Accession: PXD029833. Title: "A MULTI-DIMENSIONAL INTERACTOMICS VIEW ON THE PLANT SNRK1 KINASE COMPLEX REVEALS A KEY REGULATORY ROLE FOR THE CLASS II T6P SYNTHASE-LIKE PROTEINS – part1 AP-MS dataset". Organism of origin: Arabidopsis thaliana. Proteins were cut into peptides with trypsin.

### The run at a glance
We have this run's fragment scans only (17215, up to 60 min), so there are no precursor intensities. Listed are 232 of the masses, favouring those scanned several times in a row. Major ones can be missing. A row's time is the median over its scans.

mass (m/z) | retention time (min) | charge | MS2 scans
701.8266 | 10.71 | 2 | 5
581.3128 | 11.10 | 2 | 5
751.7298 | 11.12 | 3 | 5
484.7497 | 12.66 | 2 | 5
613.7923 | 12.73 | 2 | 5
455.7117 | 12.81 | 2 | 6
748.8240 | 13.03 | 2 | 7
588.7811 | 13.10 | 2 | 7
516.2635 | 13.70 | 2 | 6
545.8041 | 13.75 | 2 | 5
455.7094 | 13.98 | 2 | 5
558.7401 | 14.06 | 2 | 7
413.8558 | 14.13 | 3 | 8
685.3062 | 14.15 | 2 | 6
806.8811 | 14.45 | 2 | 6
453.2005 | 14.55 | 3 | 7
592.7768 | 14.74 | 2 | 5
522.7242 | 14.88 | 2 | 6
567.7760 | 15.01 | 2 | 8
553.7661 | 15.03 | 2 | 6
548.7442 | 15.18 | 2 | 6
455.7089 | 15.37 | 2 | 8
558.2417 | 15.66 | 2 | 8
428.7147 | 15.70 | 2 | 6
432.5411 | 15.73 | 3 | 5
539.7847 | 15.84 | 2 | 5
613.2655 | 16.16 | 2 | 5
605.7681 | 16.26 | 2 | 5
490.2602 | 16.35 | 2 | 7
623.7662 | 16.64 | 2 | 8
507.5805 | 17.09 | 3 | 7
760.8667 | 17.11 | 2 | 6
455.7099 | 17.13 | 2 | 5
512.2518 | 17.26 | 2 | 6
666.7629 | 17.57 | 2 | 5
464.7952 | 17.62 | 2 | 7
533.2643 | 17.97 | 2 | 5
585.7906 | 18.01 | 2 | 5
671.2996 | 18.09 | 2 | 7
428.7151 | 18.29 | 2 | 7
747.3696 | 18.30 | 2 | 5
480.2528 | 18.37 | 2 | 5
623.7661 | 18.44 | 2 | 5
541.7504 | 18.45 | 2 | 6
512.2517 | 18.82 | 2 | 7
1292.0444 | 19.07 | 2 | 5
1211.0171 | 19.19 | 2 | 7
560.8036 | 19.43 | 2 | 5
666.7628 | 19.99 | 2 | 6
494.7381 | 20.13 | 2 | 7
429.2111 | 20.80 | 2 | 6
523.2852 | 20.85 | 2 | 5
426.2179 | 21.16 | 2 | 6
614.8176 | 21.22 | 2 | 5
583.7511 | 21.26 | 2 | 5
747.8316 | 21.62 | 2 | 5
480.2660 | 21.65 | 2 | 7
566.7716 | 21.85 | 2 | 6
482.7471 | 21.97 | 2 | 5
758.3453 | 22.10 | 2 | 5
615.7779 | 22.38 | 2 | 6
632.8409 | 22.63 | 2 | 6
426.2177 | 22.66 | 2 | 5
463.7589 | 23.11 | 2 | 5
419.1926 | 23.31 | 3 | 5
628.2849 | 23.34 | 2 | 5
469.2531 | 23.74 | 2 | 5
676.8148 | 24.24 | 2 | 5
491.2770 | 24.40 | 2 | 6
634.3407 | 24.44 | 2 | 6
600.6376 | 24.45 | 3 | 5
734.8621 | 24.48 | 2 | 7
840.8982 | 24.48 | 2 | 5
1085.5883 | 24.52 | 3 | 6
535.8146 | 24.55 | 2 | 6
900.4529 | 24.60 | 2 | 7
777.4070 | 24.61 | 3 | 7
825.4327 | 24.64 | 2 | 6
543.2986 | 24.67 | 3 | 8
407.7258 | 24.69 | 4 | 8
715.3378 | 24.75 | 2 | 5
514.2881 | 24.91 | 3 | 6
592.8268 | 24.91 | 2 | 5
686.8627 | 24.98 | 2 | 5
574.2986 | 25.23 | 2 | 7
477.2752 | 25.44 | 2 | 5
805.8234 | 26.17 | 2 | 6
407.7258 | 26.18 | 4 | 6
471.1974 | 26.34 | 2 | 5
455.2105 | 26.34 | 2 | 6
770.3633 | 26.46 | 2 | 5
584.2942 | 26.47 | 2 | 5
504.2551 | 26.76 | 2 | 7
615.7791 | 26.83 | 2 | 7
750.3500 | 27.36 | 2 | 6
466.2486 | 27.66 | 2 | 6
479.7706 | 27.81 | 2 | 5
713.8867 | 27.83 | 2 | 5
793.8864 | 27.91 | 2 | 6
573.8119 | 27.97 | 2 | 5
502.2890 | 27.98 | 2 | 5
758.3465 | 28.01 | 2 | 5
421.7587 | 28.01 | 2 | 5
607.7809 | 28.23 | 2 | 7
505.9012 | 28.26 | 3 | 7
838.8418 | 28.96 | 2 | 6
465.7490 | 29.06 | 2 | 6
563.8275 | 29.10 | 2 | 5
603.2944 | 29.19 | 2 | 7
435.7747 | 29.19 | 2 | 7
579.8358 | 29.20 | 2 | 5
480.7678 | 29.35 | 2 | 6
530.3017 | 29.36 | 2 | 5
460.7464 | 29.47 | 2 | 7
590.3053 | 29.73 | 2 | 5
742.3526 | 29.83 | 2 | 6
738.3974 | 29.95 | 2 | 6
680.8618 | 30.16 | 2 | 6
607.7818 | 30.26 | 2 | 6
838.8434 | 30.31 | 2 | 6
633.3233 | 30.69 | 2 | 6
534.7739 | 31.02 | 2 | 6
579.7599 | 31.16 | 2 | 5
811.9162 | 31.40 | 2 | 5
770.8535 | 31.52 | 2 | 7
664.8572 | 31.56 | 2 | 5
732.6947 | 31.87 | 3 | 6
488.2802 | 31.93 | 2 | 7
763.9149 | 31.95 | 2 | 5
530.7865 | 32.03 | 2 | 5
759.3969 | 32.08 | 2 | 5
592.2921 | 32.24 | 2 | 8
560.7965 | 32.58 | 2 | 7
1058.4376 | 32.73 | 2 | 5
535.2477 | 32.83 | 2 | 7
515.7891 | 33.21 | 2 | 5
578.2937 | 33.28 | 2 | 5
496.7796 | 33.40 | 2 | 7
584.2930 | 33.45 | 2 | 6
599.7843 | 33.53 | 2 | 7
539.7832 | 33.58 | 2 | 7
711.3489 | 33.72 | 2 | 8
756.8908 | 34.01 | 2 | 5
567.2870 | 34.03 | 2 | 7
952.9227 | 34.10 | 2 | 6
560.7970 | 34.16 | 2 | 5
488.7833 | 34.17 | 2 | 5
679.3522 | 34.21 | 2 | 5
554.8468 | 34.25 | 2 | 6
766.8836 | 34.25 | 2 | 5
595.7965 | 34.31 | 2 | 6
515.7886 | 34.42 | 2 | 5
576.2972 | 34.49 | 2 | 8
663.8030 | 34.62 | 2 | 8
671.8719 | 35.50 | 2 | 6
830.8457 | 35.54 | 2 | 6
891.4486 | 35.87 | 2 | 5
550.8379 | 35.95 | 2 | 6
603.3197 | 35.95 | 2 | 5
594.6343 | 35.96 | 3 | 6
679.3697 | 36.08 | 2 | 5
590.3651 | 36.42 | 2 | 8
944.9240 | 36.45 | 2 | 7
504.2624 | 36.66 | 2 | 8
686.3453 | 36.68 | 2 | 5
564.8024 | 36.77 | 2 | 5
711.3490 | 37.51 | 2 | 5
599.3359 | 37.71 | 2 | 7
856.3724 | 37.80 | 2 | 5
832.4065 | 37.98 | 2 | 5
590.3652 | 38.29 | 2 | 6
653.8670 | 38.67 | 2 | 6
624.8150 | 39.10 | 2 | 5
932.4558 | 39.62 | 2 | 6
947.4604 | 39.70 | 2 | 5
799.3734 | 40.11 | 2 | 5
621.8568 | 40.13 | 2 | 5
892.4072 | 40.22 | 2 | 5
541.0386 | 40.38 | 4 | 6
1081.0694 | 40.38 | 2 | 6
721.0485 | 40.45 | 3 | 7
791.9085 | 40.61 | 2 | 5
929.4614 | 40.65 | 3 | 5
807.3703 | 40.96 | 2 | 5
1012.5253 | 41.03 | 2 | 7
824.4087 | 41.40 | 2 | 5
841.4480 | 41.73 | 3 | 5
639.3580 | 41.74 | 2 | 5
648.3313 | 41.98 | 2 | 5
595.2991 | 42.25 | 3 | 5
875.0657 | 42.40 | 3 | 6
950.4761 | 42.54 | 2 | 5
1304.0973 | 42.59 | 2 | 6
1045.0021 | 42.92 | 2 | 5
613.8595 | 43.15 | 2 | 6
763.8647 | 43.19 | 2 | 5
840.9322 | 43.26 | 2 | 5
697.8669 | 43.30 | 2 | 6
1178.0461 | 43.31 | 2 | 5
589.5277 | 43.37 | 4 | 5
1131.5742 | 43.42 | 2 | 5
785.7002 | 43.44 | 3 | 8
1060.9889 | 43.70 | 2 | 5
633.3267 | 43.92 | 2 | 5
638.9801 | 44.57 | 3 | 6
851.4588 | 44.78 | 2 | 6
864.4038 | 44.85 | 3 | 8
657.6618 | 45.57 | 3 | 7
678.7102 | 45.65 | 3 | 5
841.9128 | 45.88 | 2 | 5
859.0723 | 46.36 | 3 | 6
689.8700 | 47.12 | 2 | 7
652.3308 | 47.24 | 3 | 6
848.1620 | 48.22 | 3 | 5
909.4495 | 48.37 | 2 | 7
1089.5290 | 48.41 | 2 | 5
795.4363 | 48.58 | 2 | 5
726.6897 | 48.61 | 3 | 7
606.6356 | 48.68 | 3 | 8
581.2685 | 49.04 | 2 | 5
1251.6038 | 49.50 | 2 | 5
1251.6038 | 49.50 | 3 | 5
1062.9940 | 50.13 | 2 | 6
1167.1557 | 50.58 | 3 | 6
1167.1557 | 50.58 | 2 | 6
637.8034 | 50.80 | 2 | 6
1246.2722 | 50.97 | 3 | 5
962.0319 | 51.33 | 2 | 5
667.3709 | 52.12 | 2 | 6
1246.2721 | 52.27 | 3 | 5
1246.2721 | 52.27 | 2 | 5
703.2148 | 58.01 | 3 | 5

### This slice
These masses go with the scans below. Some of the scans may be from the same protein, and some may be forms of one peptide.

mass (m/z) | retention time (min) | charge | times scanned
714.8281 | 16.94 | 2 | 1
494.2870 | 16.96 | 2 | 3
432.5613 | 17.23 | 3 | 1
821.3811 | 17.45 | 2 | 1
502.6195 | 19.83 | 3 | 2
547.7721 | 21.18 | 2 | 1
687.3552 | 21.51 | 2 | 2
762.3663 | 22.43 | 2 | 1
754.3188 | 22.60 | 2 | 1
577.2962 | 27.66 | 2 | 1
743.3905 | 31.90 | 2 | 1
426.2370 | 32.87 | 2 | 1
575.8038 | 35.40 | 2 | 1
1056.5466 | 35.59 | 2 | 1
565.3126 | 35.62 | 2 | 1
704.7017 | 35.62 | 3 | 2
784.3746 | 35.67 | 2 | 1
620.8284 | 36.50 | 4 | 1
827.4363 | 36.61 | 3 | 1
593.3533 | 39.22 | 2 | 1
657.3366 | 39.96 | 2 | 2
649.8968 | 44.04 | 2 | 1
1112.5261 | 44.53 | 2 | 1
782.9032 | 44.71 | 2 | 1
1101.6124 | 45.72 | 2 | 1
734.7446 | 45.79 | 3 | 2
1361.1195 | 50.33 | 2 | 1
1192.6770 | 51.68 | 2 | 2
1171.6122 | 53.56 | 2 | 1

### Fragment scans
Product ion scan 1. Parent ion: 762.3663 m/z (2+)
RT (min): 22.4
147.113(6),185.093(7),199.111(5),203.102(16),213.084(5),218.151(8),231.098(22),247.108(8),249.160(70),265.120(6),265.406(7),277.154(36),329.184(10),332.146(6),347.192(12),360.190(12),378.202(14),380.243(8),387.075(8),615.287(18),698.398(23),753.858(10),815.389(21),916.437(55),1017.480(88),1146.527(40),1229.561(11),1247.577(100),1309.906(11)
Candidate: LYTETTD(-18.01)GSNIEAK - 55%; LYTETTDGS(-18.01)NIEAK - 25%
Protein: Probable alpha,alpha-trehalose-phosphate synthase [UDP-forming] 10 (TPS10, O80738), if the peptide is right
Matched peaks for the leading candidate: 1247.577 [y12], 1017.480 [y10], 249.160 [a2], 916.437 [y9], 1146.527 [y11], 277.154 [b2], 231.098 [internal TE], 815.389 [y8], 615.287 [y12-H2O++], 203.102 [internal TT], 378.202 [b3], 360.190 [b3-H2O], 347.192 [y3], 1229.561 [y12-H2O], 753.858 [precursor-NH3++], 329.184 [y3-H2O], 218.151 [y2], 247.108 [internal YT-H2O], 185.093 [internal TT-H2O], 265.120 [internal YT], 332.146 [internal TET], 147.113 [y1]

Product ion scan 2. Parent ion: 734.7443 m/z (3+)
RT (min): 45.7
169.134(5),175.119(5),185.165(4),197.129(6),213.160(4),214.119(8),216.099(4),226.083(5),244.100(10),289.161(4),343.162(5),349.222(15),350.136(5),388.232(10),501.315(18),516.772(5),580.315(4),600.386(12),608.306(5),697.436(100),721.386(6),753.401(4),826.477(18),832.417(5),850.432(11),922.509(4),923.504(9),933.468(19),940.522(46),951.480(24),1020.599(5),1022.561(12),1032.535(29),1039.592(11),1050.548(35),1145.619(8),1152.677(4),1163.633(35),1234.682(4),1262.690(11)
Candidate: ELLDHLETVLVNEPVIVNR - 99%
Protein: Probable alpha,alpha-trehalose-phosphate synthase [UDP-forming] 10 (TPS10, O80738)
Matched peaks: 697.436 [y6], 940.522 [y8], 1050.548 [b9], 1163.633 [b10], 1032.535 [b9-H2O], 951.480 [b8], 933.468 [b8-H2O], 501.315 [y4], 826.477 [y7], 349.222 [y6++], 600.386 [y5], 1022.561 [y9-NH3], 850.432 [b7], 1039.592 [y9], 388.232 [y3], 923.504 [y8-NH3], 1145.619 [b10-H2O], 214.119 [internal VN], 721.386 [b6], 197.129 [internal PV], 175.119 [y1], 516.772 [b9-H2O++], 343.162 [internal VNE], 832.417 [b7-H2O], 169.134 [internal PV-CO], 608.306 [b5], 1152.677 [y10], 753.401 [b13++], 185.165 [internal VL-CO], 213.160 [internal VL], 289.161 [y2], 922.509 [y8-H2O]

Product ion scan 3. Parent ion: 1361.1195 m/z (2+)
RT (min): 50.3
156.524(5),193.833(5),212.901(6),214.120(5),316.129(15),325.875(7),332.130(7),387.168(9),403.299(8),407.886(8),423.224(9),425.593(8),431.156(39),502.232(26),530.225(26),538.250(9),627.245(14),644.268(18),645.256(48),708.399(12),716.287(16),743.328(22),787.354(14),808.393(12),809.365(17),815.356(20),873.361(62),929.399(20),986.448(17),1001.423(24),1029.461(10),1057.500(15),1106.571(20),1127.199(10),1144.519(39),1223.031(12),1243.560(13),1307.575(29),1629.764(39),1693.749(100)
Candidate: VNPW(+31.99)DVDAVADSLYSAITM(+15.99)SDFEK - 45%; VNPW(+31.99)DVDAVADSIYSAITM(+15.99)SDFEK - 45%
Protein: Probable alpha,alpha-trehalose-phosphate synthase [UDP-forming] 10 (TPS10, O80738)
Matched peaks for the leading candidate: 1693.749 [y15], 873.361 [y7], 645.256 [internal PW(+31.99)DVD], 431.156 [internal PW(+31.99)D], 1629.764 [y15-CH4SO], 1144.519 [y10], 1307.575 [y11], 530.225 [internal PW(+31.99)DV], 743.328 [b6], 929.399 [b8], 644.268 [b5], 986.448 [y8], 809.365 [y7-CH4SO], 716.287 [internal PW(+31.99)DVDA], 1057.500 [y9], 316.129 [internal PW(+31.99)], 627.245 [b5-NH3], 423.224 [y3], 538.250 [y4], 214.120 [b2]

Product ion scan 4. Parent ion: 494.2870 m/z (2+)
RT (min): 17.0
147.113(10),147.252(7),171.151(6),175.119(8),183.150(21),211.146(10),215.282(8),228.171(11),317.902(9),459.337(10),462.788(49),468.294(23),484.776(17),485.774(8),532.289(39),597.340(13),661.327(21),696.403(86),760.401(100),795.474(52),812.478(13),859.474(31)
Candidate: KVVEPIM(+15.99)R - 99%
Protein: Probable alpha,alpha-trehalose-phosphate synthase [UDP-forming] 10 (TPS10, O80738)
Matched peaks: 760.401 [y6], 696.403 [y6-CH4SO], 795.474 [y7-CH4SO], 532.289 [y4], 859.474 [y7], 468.294 [y4-CH4SO], 661.327 [y5], 597.340 [y5-CH4SO], 228.171 [b2], 211.146 [b2-NH3], 175.119 [y1], 485.774 [precursor-NH3++]

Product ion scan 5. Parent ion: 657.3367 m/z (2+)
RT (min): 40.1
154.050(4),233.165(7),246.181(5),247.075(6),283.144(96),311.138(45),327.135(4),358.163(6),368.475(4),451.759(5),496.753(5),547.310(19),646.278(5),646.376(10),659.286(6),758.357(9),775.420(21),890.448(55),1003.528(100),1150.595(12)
Candidate: YFLDEVSDVVK - 99%
Protein: Probable alpha,alpha-trehalose-phosphate synthase [UDP-forming] 10 (TPS10, O80738)
Matched peaks: 1003.528 [y9], 283.144 [a2], 890.448 [y8], 311.138 [b2], 775.420 [y7], 547.310 [y5], 1150.595 [y10], 646.376 [y6], 358.163 [internal LDE], 246.181 [y2]

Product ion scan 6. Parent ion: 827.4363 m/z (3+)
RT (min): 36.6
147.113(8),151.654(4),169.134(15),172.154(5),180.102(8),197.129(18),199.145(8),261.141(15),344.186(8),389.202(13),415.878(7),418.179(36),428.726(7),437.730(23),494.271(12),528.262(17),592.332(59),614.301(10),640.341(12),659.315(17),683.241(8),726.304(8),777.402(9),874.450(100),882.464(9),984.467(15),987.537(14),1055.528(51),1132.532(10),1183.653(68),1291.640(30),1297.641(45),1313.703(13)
Candidate: LSGYHTPVEAIEPVIPHHELGGK - 90%
Protein: Enhancer of mRNA-decapping protein 4 (VCS, Q9LTT8)
Matched peaks: 874.450 [y8], 1183.653 [y11], 592.332 [y11++], 1297.641 [b12], 437.730 [y8++], 197.129 [internal PV], 659.315 [b6], 528.262 [b10++], 169.134 [internal PV-CO], 984.467 [b9], 987.537 [y9], 389.202 [y7++], 640.341 [y6], 494.271 [y9++], 614.301 [internal PHHEL], 777.402 [y7], 147.113 [y1], 428.726 [y8-H2O++]

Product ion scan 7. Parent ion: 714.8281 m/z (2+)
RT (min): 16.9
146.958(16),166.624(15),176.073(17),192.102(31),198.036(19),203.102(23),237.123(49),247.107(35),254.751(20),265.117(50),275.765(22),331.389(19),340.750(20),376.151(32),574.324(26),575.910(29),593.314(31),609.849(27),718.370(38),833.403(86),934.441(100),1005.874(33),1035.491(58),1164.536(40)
Candidate: YTETTDGSNIEAK - 99%
Protein: Probable alpha,alpha-trehalose-phosphate synthase [UDP-forming] 10 (TPS10, O80738)
Matched peaks: 934.441 [y9], 833.403 [y8], 1035.491 [y10], 265.117 [b2], 237.123 [a2], 1164.536 [y11], 718.370 [y7], 247.107 [b2-H2O], 376.151 [b3-H2O], 574.324 [y5], 203.102 [internal TT]

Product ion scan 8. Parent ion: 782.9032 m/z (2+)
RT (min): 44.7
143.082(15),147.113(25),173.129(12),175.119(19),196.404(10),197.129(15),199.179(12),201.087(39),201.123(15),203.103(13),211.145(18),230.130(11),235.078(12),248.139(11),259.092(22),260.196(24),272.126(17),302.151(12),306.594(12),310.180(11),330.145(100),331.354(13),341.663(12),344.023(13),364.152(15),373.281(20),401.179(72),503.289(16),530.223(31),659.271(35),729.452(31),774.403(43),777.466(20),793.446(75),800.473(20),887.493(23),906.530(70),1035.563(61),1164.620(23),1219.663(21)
Candidate: (-17.03)-QFAAEEISSM(+15.99)VLIK - 99%
Protein: Heat shock 70 kDa protein 2 (HSP70-2, P22954) (or a close relative)
Matched peaks: 330.145 [b3], 793.446 [y7], 401.179 [b4], 906.530 [y8], 1035.563 [y9], 201.087 [internal AE], 659.271 [b6], 530.223 [b5], 729.452 [y7-CH4SO], 147.113 [y1], 260.196 [y2], 1164.620 [y10], 259.092 [internal EE], 373.281 [y3], 272.126 [internal AAE], 143.082 [internal AA], 201.123 [internal IS], 302.151 [a3], 173.129 [internal IS-CO]

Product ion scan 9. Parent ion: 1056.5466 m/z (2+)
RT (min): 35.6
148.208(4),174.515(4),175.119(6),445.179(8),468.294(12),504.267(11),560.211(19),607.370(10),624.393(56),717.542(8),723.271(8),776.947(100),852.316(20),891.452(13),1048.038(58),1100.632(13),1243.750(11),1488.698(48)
Candidate: YGSHDYEPVVLIDRPVPR - 90%
Protein: Probable alpha,alpha-trehalose-phosphate synthase [UDP-forming] 10 (TPS10, O80738)
Matched peaks: 776.947 [y13++], 1048.038 [precursor-NH3++], 624.393 [y5], 1488.698 [b13], 852.316 [b7], 560.211 [b5], 468.294 [y4], 1243.750 [y11-NH3], 607.370 [y5-NH3], 723.271 [b6], 445.179 [b4], 175.119 [y1]

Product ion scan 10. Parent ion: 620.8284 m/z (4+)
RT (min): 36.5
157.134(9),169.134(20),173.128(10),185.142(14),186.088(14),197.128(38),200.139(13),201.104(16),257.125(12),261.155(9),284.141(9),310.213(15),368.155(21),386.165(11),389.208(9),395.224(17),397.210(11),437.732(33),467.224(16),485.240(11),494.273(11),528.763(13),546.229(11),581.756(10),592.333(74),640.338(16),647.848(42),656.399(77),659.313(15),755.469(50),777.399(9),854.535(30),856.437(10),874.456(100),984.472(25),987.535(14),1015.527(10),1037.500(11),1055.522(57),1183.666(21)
The same neutral mass as scan 6, in a different charge state and at about the same time. The peaks in common include scan 6's y7, y7++, y8, y8++, y9, y9++, y11 and y11++.
Candidate: LSGYHTPVEAIEPVIPHHELGGK - 90%
Protein: Enhancer of mRNA-decapping protein 4 (VCS, Q9LTT8)
Matched peaks: 874.456 [y8], 592.333 [y11++], 1055.522 [b10], 647.848 [y12-H2O++], 197.128 [internal PV], 437.732 [y8++], 984.472 [b9], 1183.666 [y11], 169.134 [internal PV-CO], 395.224 [y11+++], 640.338 [y6], 659.313 [b6], 310.213 [internal PVI], 987.535 [y9], 397.210 [internal PVEA], 494.273 [y9++], 1037.500 [b10-H2O], 173.128 [a2], 856.437 [y8-H2O], 777.399 [y7], 389.208 [y7++], 261.155 [y3]

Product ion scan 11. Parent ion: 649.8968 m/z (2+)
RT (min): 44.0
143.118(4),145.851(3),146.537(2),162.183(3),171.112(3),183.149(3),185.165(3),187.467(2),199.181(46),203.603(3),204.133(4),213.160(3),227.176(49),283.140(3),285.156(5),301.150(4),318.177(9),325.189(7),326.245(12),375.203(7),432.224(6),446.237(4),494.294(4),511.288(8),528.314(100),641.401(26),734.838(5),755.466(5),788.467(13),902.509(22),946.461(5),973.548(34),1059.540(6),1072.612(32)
Candidate: IIVANFLPLNGK - 99%
Protein: Probable alpha,alpha-trehalose-phosphate synthase [UDP-forming] 10 (TPS10, O80738)
Matched peaks: 528.314 [y5], 227.176 [b2], 199.181 [a2], 973.548 [y9], 1072.612 [y10], 641.401 [y6], 902.509 [y8], 788.467 [y7], 326.245 [b3], 318.177 [y3], 511.288 [y5-NH3], 375.203 [internal NFL], 325.189 [internal PLN], 432.224 [internal VANF], 285.156 [internal VAN], 204.133 [y2], 446.237 [internal ANFL], 494.294 [b5-NH3], 143.118 [internal VA-CO], 301.150 [y3-NH3], 185.165 [internal IV-CO], 171.112 [internal VA], 213.160 [internal IV]

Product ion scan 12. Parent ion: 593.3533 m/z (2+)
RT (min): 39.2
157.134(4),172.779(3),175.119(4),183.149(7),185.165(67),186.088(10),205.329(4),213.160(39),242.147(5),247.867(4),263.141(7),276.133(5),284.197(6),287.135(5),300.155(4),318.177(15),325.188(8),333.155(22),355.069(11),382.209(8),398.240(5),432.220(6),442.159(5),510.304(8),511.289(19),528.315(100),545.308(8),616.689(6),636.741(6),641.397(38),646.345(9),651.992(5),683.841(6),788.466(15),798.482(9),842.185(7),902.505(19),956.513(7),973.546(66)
Against scan 11, the neutral mass is about 113.09 Da lighter. Shared peaks include scan 11's y3, y5, y6, y7, y8 and y9. Moved by the same mass: scan 11's b3 to 213.160 (b2 here).
Candidate: IVANFLPLNGK - 99%
Protein: Probable alpha,alpha-trehalose-phosphate synthase [UDP-forming] 10 (TPS10, O80738)
Matched peaks: 528.315 [y5], 185.165 [a2], 973.546 [y9], 213.160 [b2], 641.397 [y6], 333.155 [internal ANF], 902.505 [y8], 511.289 [y5-NH3], 788.466 [y7], 318.177 [y3], 186.088 [internal AN], 382.209 [internal PLNG], 325.188 [internal PLN], 545.308 [b5], 956.513 [y9-NH3], 284.197 [b3], 398.240 [b4]

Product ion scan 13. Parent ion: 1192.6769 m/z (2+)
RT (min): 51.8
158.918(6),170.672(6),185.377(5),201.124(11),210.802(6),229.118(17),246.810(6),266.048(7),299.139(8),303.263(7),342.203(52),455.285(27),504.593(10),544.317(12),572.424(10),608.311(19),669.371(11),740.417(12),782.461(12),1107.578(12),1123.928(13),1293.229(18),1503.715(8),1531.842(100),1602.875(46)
Candidate: DILLLDVAPLTLGIETVGGVM(+15.99)TK - 90%
Protein: Heat shock 70 kDa protein BIP1 (BIP1, Q9LKR3) (or a close relative)
Matched peaks: 1531.842 [y15], 342.203 [b3], 1602.875 [y16], 455.285 [b4], 608.311 [y6], 229.118 [b2], 782.461 [b7], 1107.578 [y11], 201.124 [a2]

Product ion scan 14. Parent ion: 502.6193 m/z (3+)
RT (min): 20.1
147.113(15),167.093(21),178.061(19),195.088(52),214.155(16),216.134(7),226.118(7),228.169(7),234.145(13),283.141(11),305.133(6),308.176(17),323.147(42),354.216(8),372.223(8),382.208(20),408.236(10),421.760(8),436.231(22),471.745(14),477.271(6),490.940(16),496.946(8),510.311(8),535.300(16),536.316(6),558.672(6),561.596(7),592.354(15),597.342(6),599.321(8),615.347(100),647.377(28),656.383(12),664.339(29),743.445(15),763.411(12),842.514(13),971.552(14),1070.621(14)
Candidate: GHQIVEVKPQGVSK - 99%
Protein: Probable alpha,alpha-trehalose-phosphate synthase [UDP-forming] 10 (TPS10, O80738)
Matched peaks: 615.347 [y6], 195.088 [b2], 323.147 [b3], 664.339 [b6], 647.377 [y12-H2O++], 436.231 [b4], 167.093 [a2], 382.208 [b7++], 308.176 [y6++], 535.300 [b5], 592.354 [y11++], 743.445 [y7], 147.113 [y1], 971.552 [y9], 1070.621 [y10], 842.514 [y8], 234.145 [y2], 763.411 [b7], 656.383 [y12++], 283.141 [internal PQG], 408.236 [a4], 421.760 [y8++], 354.216 [internal KPQ], 372.223 [y7++], 496.946 [precursor-NH3+++], 226.118 [internal PQ], 228.169 [internal VK], 216.134 [y2-H2O], 477.271 [y9-H2O++], 597.342 [y6-H2O], 305.133 [b3-H2O]

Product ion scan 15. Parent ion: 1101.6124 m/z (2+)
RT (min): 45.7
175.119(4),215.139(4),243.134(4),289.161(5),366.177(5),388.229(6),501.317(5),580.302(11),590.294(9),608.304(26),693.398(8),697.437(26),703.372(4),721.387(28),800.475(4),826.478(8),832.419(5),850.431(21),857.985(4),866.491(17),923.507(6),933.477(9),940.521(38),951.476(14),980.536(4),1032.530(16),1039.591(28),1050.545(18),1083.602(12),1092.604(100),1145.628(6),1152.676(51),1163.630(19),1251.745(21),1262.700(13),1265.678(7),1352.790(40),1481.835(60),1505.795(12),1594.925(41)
Same neutral mass as scan 2, at another charge and at about the same time. Recurring here: scan 2's y2, y3, y4, y6, y7, y8, y9 and y10.
Candidate: ELLDHLETVLVNEPVIVNR - 99%
Protein: Probable alpha,alpha-trehalose-phosphate synthase [UDP-forming] 10 (TPS10, O80738)
Matched peaks: 1092.604 [precursor-H2O++], 1481.835 [y13], 1152.676 [y10], 1594.925 [y14], 1352.790 [y12], 940.521 [y8], 1039.591 [y9], 721.387 [b6], 608.304 [b5], 697.437 [y6], 1251.745 [y11], 850.431 [b7], 1163.630 [b10], 1050.545 [b9], 866.491 [y15++], 1032.530 [b9-H2O], 951.476 [b8], 1262.700 [b11], 1505.795 [b13], 590.294 [b5-H2O], 933.477 [b8-H2O], 826.478 [y7], 693.398 [a6], 1145.628 [b10-H2O], 388.229 [y3], 366.177 [internal LDH], 832.419 [b7-H2O], 289.161 [y2], 501.317 [y4], 243.134 [b2], 703.372 [b6-H2O], 175.119 [y1], 857.985 [y15-NH3++], 215.139 [a2]

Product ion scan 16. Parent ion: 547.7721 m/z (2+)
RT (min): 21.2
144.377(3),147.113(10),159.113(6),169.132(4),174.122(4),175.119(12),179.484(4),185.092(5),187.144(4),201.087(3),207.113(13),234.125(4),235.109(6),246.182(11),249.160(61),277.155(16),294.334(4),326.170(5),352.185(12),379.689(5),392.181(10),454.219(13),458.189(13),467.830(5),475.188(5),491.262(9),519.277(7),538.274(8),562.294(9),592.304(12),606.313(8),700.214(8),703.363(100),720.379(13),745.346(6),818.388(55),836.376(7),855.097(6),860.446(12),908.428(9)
Candidate: YLDPSTGDVK - 99%
Protein: Peroxiredoxin-2E, chloroplastic (PRXIIE, Q949U7)
Matched peaks: 703.363 [y7], 249.160 [a2], 818.388 [y8], 277.155 [b2], 458.189 [internal PSTGD], 352.185 [y7++], 246.182 [y2], 392.181 [b3], 147.113 [y1], 606.313 [y6], 519.277 [y5], 326.170 [internal LDP], 185.092 [internal PS]

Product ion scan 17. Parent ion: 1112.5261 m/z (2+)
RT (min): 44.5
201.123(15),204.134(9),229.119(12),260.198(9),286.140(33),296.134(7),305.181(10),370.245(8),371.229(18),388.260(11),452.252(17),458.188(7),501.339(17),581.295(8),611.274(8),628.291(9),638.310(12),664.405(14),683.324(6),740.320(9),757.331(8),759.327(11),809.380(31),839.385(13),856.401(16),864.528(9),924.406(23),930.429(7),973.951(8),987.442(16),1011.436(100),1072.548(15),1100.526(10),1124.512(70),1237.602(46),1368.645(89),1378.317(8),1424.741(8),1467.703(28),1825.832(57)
Candidate: DLGINDEVMLLSDGNGEFTGK - 99%
Protein: Peroxiredoxin-2E, chloroplastic (PRXIIE, Q949U7)
Matched peaks: 1011.436 [y10], 1368.645 [y13], 1124.512 [y11], 1825.832 [y17], 1237.602 [y12], 286.140 [b3], 809.380 [y8], 1467.703 [y14], 924.406 [y9], 452.252 [y4], 987.442 [b9], 856.401 [b8], 201.123 [a2], 839.385 [b8-NH3], 638.310 [y6], 229.119 [b2], 305.181 [y3], 1100.526 [b10], 740.320 [b7-NH3], 204.134 [y2], 628.291 [b6], 757.331 [b7], 611.274 [b6-NH3], 581.295 [y5], 458.188 [internal NDEV]

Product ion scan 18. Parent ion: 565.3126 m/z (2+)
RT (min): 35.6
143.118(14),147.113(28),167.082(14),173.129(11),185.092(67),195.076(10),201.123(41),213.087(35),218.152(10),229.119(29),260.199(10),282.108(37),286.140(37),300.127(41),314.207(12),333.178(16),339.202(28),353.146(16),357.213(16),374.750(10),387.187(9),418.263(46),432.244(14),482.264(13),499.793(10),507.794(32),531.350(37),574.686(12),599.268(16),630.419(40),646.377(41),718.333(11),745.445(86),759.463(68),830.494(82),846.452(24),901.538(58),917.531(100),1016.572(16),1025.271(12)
Candidate: DPSAEVISALK - 99%
Protein: Probable alpha,alpha-trehalose-phosphate synthase [UDP-forming] 10 (TPS10, O80738)
Matched peaks: 917.531 [y9], 830.494 [y8], 759.463 [y7], 185.092 [a2], 418.263 [y4], 201.123 [internal IS], 630.419 [y6], 282.108 [b3-H2O], 531.350 [y5], 213.087 [b2], 507.794 [y10++], 147.113 [y1], 353.146 [b4-H2O], 599.268 [b6], 314.207 [y3-NH3], 173.129 [internal IS-CO], 260.199 [y2], 195.076 [b2-H2O], 387.187 [internal SAEV]
Likely co-fragmented peptide: LDGVVTLVDAK, 2+, precursor 565.32. Ions: 218.152 [y2], 229.119 [b2], 286.140 [b3], 333.178 [y3], 432.244 [y4], 646.377 [y6], 745.445 [y7], 901.538 [y9]

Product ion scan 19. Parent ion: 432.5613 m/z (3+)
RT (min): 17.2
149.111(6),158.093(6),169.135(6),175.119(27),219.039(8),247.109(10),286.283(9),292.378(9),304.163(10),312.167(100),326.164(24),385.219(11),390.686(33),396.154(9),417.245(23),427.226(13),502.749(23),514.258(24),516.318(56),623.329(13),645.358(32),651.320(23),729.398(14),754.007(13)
Candidate: LRDEHEVLER - 99%
Protein: Structural maintenance of chromosomes protein 1 (SMC1, Q6Q1P4)
Matched peaks: 516.318 [y4], 390.686 [b6++], 645.358 [y5], 175.119 [y1], 514.258 [b4], 326.164 [b5++], 651.320 [b5], 417.245 [y3], 623.329 [a5], 385.219 [b3], 304.163 [y2], 396.154 [internal EHE], 158.093 [y1-NH3]

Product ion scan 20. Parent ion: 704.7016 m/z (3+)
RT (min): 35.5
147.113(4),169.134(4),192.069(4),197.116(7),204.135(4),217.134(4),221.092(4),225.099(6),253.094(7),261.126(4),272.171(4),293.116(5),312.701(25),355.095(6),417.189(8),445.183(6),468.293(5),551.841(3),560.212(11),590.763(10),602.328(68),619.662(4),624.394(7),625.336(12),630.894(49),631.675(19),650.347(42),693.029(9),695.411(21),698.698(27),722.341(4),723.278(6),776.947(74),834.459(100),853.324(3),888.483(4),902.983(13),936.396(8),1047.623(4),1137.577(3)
Same neutral mass as scan 9, in a different charge state and at about the same time. Recurring here: that scan's b4, b5, b6, y4, y5 and y13++.
Candidate: YGSHDYEPVVLIDRPVPR - 99%
Protein: Probable alpha,alpha-trehalose-phosphate synthase [UDP-forming] 10 (TPS10, O80738)
Matched peaks: 834.459 [y14++], 776.947 [y13++], 602.328 [y15+++], 630.894 [y11++], 650.347 [y17+++], 698.698 [precursor-H2O+++], 312.701 [y5++], 695.411 [y12++], 902.983 [y15++], 560.212 [b5], 417.189 [a4], 624.394 [y5], 253.094 [internal HD], 225.099 [internal SH], 723.278 [b6], 445.183 [b4], 468.293 [y4], 1047.623 [y9-NH3], 221.092 [b2], 272.171 [y2]

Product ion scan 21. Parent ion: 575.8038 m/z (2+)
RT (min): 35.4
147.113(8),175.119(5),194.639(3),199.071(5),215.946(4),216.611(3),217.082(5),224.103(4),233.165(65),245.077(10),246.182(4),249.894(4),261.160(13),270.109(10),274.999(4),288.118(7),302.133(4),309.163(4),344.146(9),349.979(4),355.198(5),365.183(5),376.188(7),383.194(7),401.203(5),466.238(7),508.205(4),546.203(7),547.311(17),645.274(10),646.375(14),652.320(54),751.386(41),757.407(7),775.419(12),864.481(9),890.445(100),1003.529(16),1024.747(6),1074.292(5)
Compared with scan 5, this peptide measures about 163.07 Da lighter. Shared peaks include scan 5's y2, y5, y6, y7, y8 and y9.
Candidate: FLDEVSDVVK - 99%
Protein: Probable alpha,alpha-trehalose-phosphate synthase [UDP-forming] 10 (TPS10, O80738)
Matched peaks: 890.445 [y8], 233.165 [a2], 547.311 [y5], 1003.529 [y9], 646.375 [y6], 261.160 [b2], 775.419 [y7], 245.077 [internal DE], 344.146 [internal DEV], 147.113 [y1], 757.407 [y7-H2O], 376.188 [b3], 401.203 [internal VSDV], 217.082 [internal DE-CO], 302.133 [internal VSD], 246.182 [y2]

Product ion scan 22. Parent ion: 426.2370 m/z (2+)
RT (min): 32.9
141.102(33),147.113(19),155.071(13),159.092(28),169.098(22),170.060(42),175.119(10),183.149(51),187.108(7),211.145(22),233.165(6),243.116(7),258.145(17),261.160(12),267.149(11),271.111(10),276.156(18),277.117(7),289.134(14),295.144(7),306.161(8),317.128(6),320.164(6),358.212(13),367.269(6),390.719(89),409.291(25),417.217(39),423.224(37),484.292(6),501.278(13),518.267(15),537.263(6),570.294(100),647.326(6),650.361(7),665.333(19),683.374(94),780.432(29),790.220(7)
Candidate: APIFFEK - 99%
Protein: Isocitrate dehydrogenase [NAD] regulatory subunit 1, mitochondrial (IDH1, Q8LFC0)
Matched peaks: 570.294 [y4], 683.374 [y5], 390.719 [y6++], 183.149 [internal PI-CO], 423.224 [y3], 141.102 [a2], 780.432 [y6], 211.145 [internal PI], 169.098 [b2], 147.113 [y1], 276.156 [y2], 258.145 [y2-H2O], 358.212 [internal PIF], 261.160 [internal IF], 267.149 [internal FF-CO], 277.117 [internal FE], 295.144 [internal FF], 233.165 [internal IF-CO]

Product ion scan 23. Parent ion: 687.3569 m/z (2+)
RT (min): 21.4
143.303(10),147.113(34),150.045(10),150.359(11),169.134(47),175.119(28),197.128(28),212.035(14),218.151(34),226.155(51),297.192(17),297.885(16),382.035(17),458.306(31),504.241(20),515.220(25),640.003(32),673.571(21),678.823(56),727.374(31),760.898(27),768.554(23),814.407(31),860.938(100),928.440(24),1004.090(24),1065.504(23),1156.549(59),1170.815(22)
Candidate: RQDDIVSNVEAK - 99%
Protein: Probable prolyl 4-hydroxylase 7 (P4H7, Q8L970)
Matched peaks: 1156.549 [b10], 147.113 [y1], 218.151 [y2], 814.407 [b7], 727.374 [b6], 515.220 [b4], 928.440 [b8]

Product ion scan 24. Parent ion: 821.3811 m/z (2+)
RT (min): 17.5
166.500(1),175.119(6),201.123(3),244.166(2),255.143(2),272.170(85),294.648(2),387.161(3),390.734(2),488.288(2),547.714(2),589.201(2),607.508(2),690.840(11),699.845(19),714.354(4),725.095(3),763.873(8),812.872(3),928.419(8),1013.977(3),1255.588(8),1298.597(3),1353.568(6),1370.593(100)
Candidate: DRDANIQDVNNDPR - 90%
Protein: Enhancer of mRNA-decapping protein 4 (VCS, Q9LTT8)
Matched peaks: 1370.593 [b12], 272.170 [y2], 763.873 [y13++], 1255.588 [b11], 928.419 [b8], 1353.568 [b12-NH3], 175.119 [y1], 714.354 [y6], 812.872 [precursor-NH3++], 387.161 [b3], 255.143 [y2-NH3]

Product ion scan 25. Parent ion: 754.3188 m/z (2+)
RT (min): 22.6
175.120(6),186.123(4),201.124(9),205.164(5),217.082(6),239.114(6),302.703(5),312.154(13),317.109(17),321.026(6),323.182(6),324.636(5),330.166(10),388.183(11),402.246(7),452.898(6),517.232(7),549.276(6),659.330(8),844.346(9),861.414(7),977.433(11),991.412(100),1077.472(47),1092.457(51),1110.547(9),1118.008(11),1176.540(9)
Candidate: DSNVTPDDDVSGMR - 90%
Protein: Enhancer of mRNA-decapping protein 4 (VCS, Q9LTT8)
Matched peaks: 991.412 [y9], 1092.457 [y10], 317.109 [b3], 201.124 [internal VT], 844.346 [b8], 517.232 [b5], 549.276 [y5], 175.120 [y1]

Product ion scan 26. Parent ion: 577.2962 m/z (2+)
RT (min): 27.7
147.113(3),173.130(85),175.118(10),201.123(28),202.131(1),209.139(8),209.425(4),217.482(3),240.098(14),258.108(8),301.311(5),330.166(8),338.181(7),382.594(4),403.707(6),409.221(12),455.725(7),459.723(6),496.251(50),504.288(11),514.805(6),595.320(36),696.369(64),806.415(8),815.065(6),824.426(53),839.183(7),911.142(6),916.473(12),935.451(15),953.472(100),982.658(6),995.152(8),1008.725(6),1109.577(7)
Candidate: SIEQTVSAYR - 99%
Protein: Probable alpha,alpha-trehalose-phosphate synthase [UDP-forming] 10 (TPS10, O80738)
Matched peaks: 953.472 [y8], 173.130 [a2], 696.369 [y6], 824.426 [y7], 496.251 [y4], 595.320 [y5], 201.123 [b2], 935.451 [y8-H2O], 240.098 [internal EQ-H2O], 409.221 [y3], 175.118 [y1], 258.108 [internal EQ], 806.415 [y7-H2O], 330.166 [b3], 338.181 [y2], 403.707 [y7-H2O++]

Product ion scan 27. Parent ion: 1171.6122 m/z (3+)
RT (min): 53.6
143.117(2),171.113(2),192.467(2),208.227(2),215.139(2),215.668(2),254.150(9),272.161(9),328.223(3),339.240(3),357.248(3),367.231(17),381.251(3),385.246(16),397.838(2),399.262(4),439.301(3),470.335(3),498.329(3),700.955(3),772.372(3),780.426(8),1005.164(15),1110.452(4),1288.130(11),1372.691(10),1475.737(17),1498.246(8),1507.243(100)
Candidate: AVTLIPGDGIGPLVTNAVEQVMEAM(+15.99)HAPIFFEK picked at isotope +2 - 30%; AVTLIPGDGIGPLVTNAVEQVM(+15.99)EAMHAPIFFEK picked at isotope +2 - 25%
Protein: Isocitrate dehydrogenase [NAD] regulatory subunit 1, mitochondrial (IDH1, Q8LFC0), if the peptide is right
Matched peaks for the leading candidate: 1507.243 [y28++], 367.231 [b4-H2O], 385.246 [b4], 1372.691 [y25++], 254.150 [b3-H2O], 272.161 [b3], 1498.246 [y28-H2O++], 780.426 [y6], 498.329 [b5], 357.248 [a4], 381.251 [internal LIPG], 470.335 [a5], 328.223 [internal TLI], 215.139 [internal TL], 143.117 [a2], 171.113 [b2]

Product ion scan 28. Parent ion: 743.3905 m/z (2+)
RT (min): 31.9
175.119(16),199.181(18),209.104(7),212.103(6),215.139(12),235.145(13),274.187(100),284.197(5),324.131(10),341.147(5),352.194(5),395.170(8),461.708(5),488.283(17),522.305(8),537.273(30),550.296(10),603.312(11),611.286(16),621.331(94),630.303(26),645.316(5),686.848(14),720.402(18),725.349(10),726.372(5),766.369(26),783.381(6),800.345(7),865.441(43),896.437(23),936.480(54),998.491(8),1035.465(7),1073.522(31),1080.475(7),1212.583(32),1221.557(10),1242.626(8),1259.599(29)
Candidate: LIGEHAVYDVDVR - 99%
Protein: Enhancer of mRNA-decapping protein 4 (VCS, Q9LTT8)
Matched peaks: 274.187 [y2], 621.331 [b6], 936.480 [y8], 865.441 [y7], 1212.583 [b11], 1073.522 [y9], 537.273 [y9++], 1259.599 [y11], 630.303 [y11++], 766.369 [y6], 199.181 [a2], 720.402 [b7], 488.283 [y4], 175.119 [y1], 686.848 [y12++], 603.312 [y5], 324.131 [internal GEH], 550.296 [b5], 998.491 [b9], 522.305 [a5], 395.170 [internal GEHA], 209.104 [internal HA], 284.197 [b3]

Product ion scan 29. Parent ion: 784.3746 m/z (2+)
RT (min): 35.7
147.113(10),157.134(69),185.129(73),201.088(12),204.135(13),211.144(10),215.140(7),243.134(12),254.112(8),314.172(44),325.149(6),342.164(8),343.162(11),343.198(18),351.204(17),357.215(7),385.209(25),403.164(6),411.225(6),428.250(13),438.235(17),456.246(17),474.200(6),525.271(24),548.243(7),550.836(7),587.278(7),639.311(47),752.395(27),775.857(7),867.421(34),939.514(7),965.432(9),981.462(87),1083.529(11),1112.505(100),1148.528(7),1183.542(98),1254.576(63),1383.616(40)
Candidate: ALEAAMNDINSSFGK - 99%
Protein: DNA repair protein recA homolog 1, chloroplastic (RECA, Q39199)
Matched peaks: 1112.505 [y10], 1183.542 [y11], 981.462 [y9], 185.129 [b2], 157.134 [a2], 1254.576 [y12], 639.311 [y6], 314.172 [b3], 1383.616 [y13], 867.421 [y8], 752.395 [y7], 385.209 [b4], 525.271 [y5], 456.246 [b5], 438.235 [y4], 351.204 [y3], 428.250 [a5], 204.135 [y2], 201.088 [internal EA], 243.134 [internal LE], 343.162 [internal NDI], 147.113 [y1], 775.857 [precursor-NH3++], 357.215 [a4], 215.140 [internal LE-CO], 548.243 [y10-NH3++], 474.200 [internal MNDI], 403.164 [internal EAAM]

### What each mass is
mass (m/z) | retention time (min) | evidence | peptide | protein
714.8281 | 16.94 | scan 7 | YTETTDGSNIEAK | TPS10
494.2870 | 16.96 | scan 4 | KVVEPIM(+15.99)R | TPS10
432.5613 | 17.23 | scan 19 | LRDEHEVLER | SMC1
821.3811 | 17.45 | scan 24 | DRDANIQDVNNDPR | VCS
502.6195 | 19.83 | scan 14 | GHQIVEVKPQGVSK | TPS10
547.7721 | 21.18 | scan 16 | YLDPSTGDVK | PRXIIE
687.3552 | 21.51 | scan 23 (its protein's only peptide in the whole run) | RQDDIVSNVEAK | P4H7 (rests on one peptide)
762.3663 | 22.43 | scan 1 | LYTETTD(-18.01)GSNIEAK (uncertain) | TPS10, if the peptide is right
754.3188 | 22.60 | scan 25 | DSNVTPDDDVSGMR | VCS
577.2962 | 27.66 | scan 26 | SIEQTVSAYR | TPS10
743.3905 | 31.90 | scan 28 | LIGEHAVYDVDVR | VCS
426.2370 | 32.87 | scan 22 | APIFFEK | IDH1
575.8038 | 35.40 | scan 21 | FLDEVSDVVK | TPS10
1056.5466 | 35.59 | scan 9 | YGSHDYEPVVLIDRPVPR | TPS10
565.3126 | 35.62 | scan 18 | DPSAEVISALK | TPS10
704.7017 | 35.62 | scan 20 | YGSHDYEPVVLIDRPVPR | TPS10
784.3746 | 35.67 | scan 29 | ALEAAMNDINSSFGK | RECA
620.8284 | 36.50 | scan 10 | LSGYHTPVEAIEPVIPHHELGGK | VCS
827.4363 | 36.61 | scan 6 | LSGYHTPVEAIEPVIPHHELGGK | VCS
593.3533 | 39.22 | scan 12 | IVANFLPLNGK | TPS10
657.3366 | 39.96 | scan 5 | YFLDEVSDVVK | TPS10
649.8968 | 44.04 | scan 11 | IIVANFLPLNGK | TPS10
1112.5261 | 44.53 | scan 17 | DLGINDEVMLLSDGNGEFTGK | PRXIIE
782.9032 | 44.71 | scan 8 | (-17.03)-QFAAEEISSM(+15.99)VLIK | HSP70-2 (or a close relative)
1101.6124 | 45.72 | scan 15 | ELLDHLETVLVNEPVIVNR | TPS10
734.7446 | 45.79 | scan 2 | ELLDHLETVLVNEPVIVNR | TPS10
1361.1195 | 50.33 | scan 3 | VNPW(+31.99)DVDAVADSLYSAITM(+15.99)SDFEK (I or L uncertain) | TPS10
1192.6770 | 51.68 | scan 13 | DILLLDVAPLTLGIETVGGVM(+15.99)TK | BIP1 (or a close relative)
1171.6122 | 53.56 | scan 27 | AVTLIPGDGIGPLVTNAVEQVMEAM(+15.99)HAPIFFEK picked at isotope +2 (only a guess) | IDH1, if the peptide is right

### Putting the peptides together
- Scans 2, 3, 4, 5, 7, 9, 11, 12, 14, 15, 18, 20, 21 and 26: 12 peptides of Probable alpha,alpha-trehalose-phosphate synthase [UDP-forming] 10 (TPS10, O80738). These scans cover residues 62-73, 404-421, 494-517, 578-587, 611-621, 683-690, 692-704, 726-758 and 824-834 of its 861 residues. Scan 1 may belong here too.
- Scans 6, 10, 24, 25 and 28: 4 peptides of Enhancer of mRNA-decapping protein 4 (VCS, Q9LTT8). These scans cover residues 163-175, 667-689, 722-735 and 771-784 of its 1344 residues.
- Scans 16 and 17: 2 peptides of Peroxiredoxin-2E, chloroplastic (PRXIIE, Q949U7). These scans cover residues 86-95 and 161-181 of its 234 residues.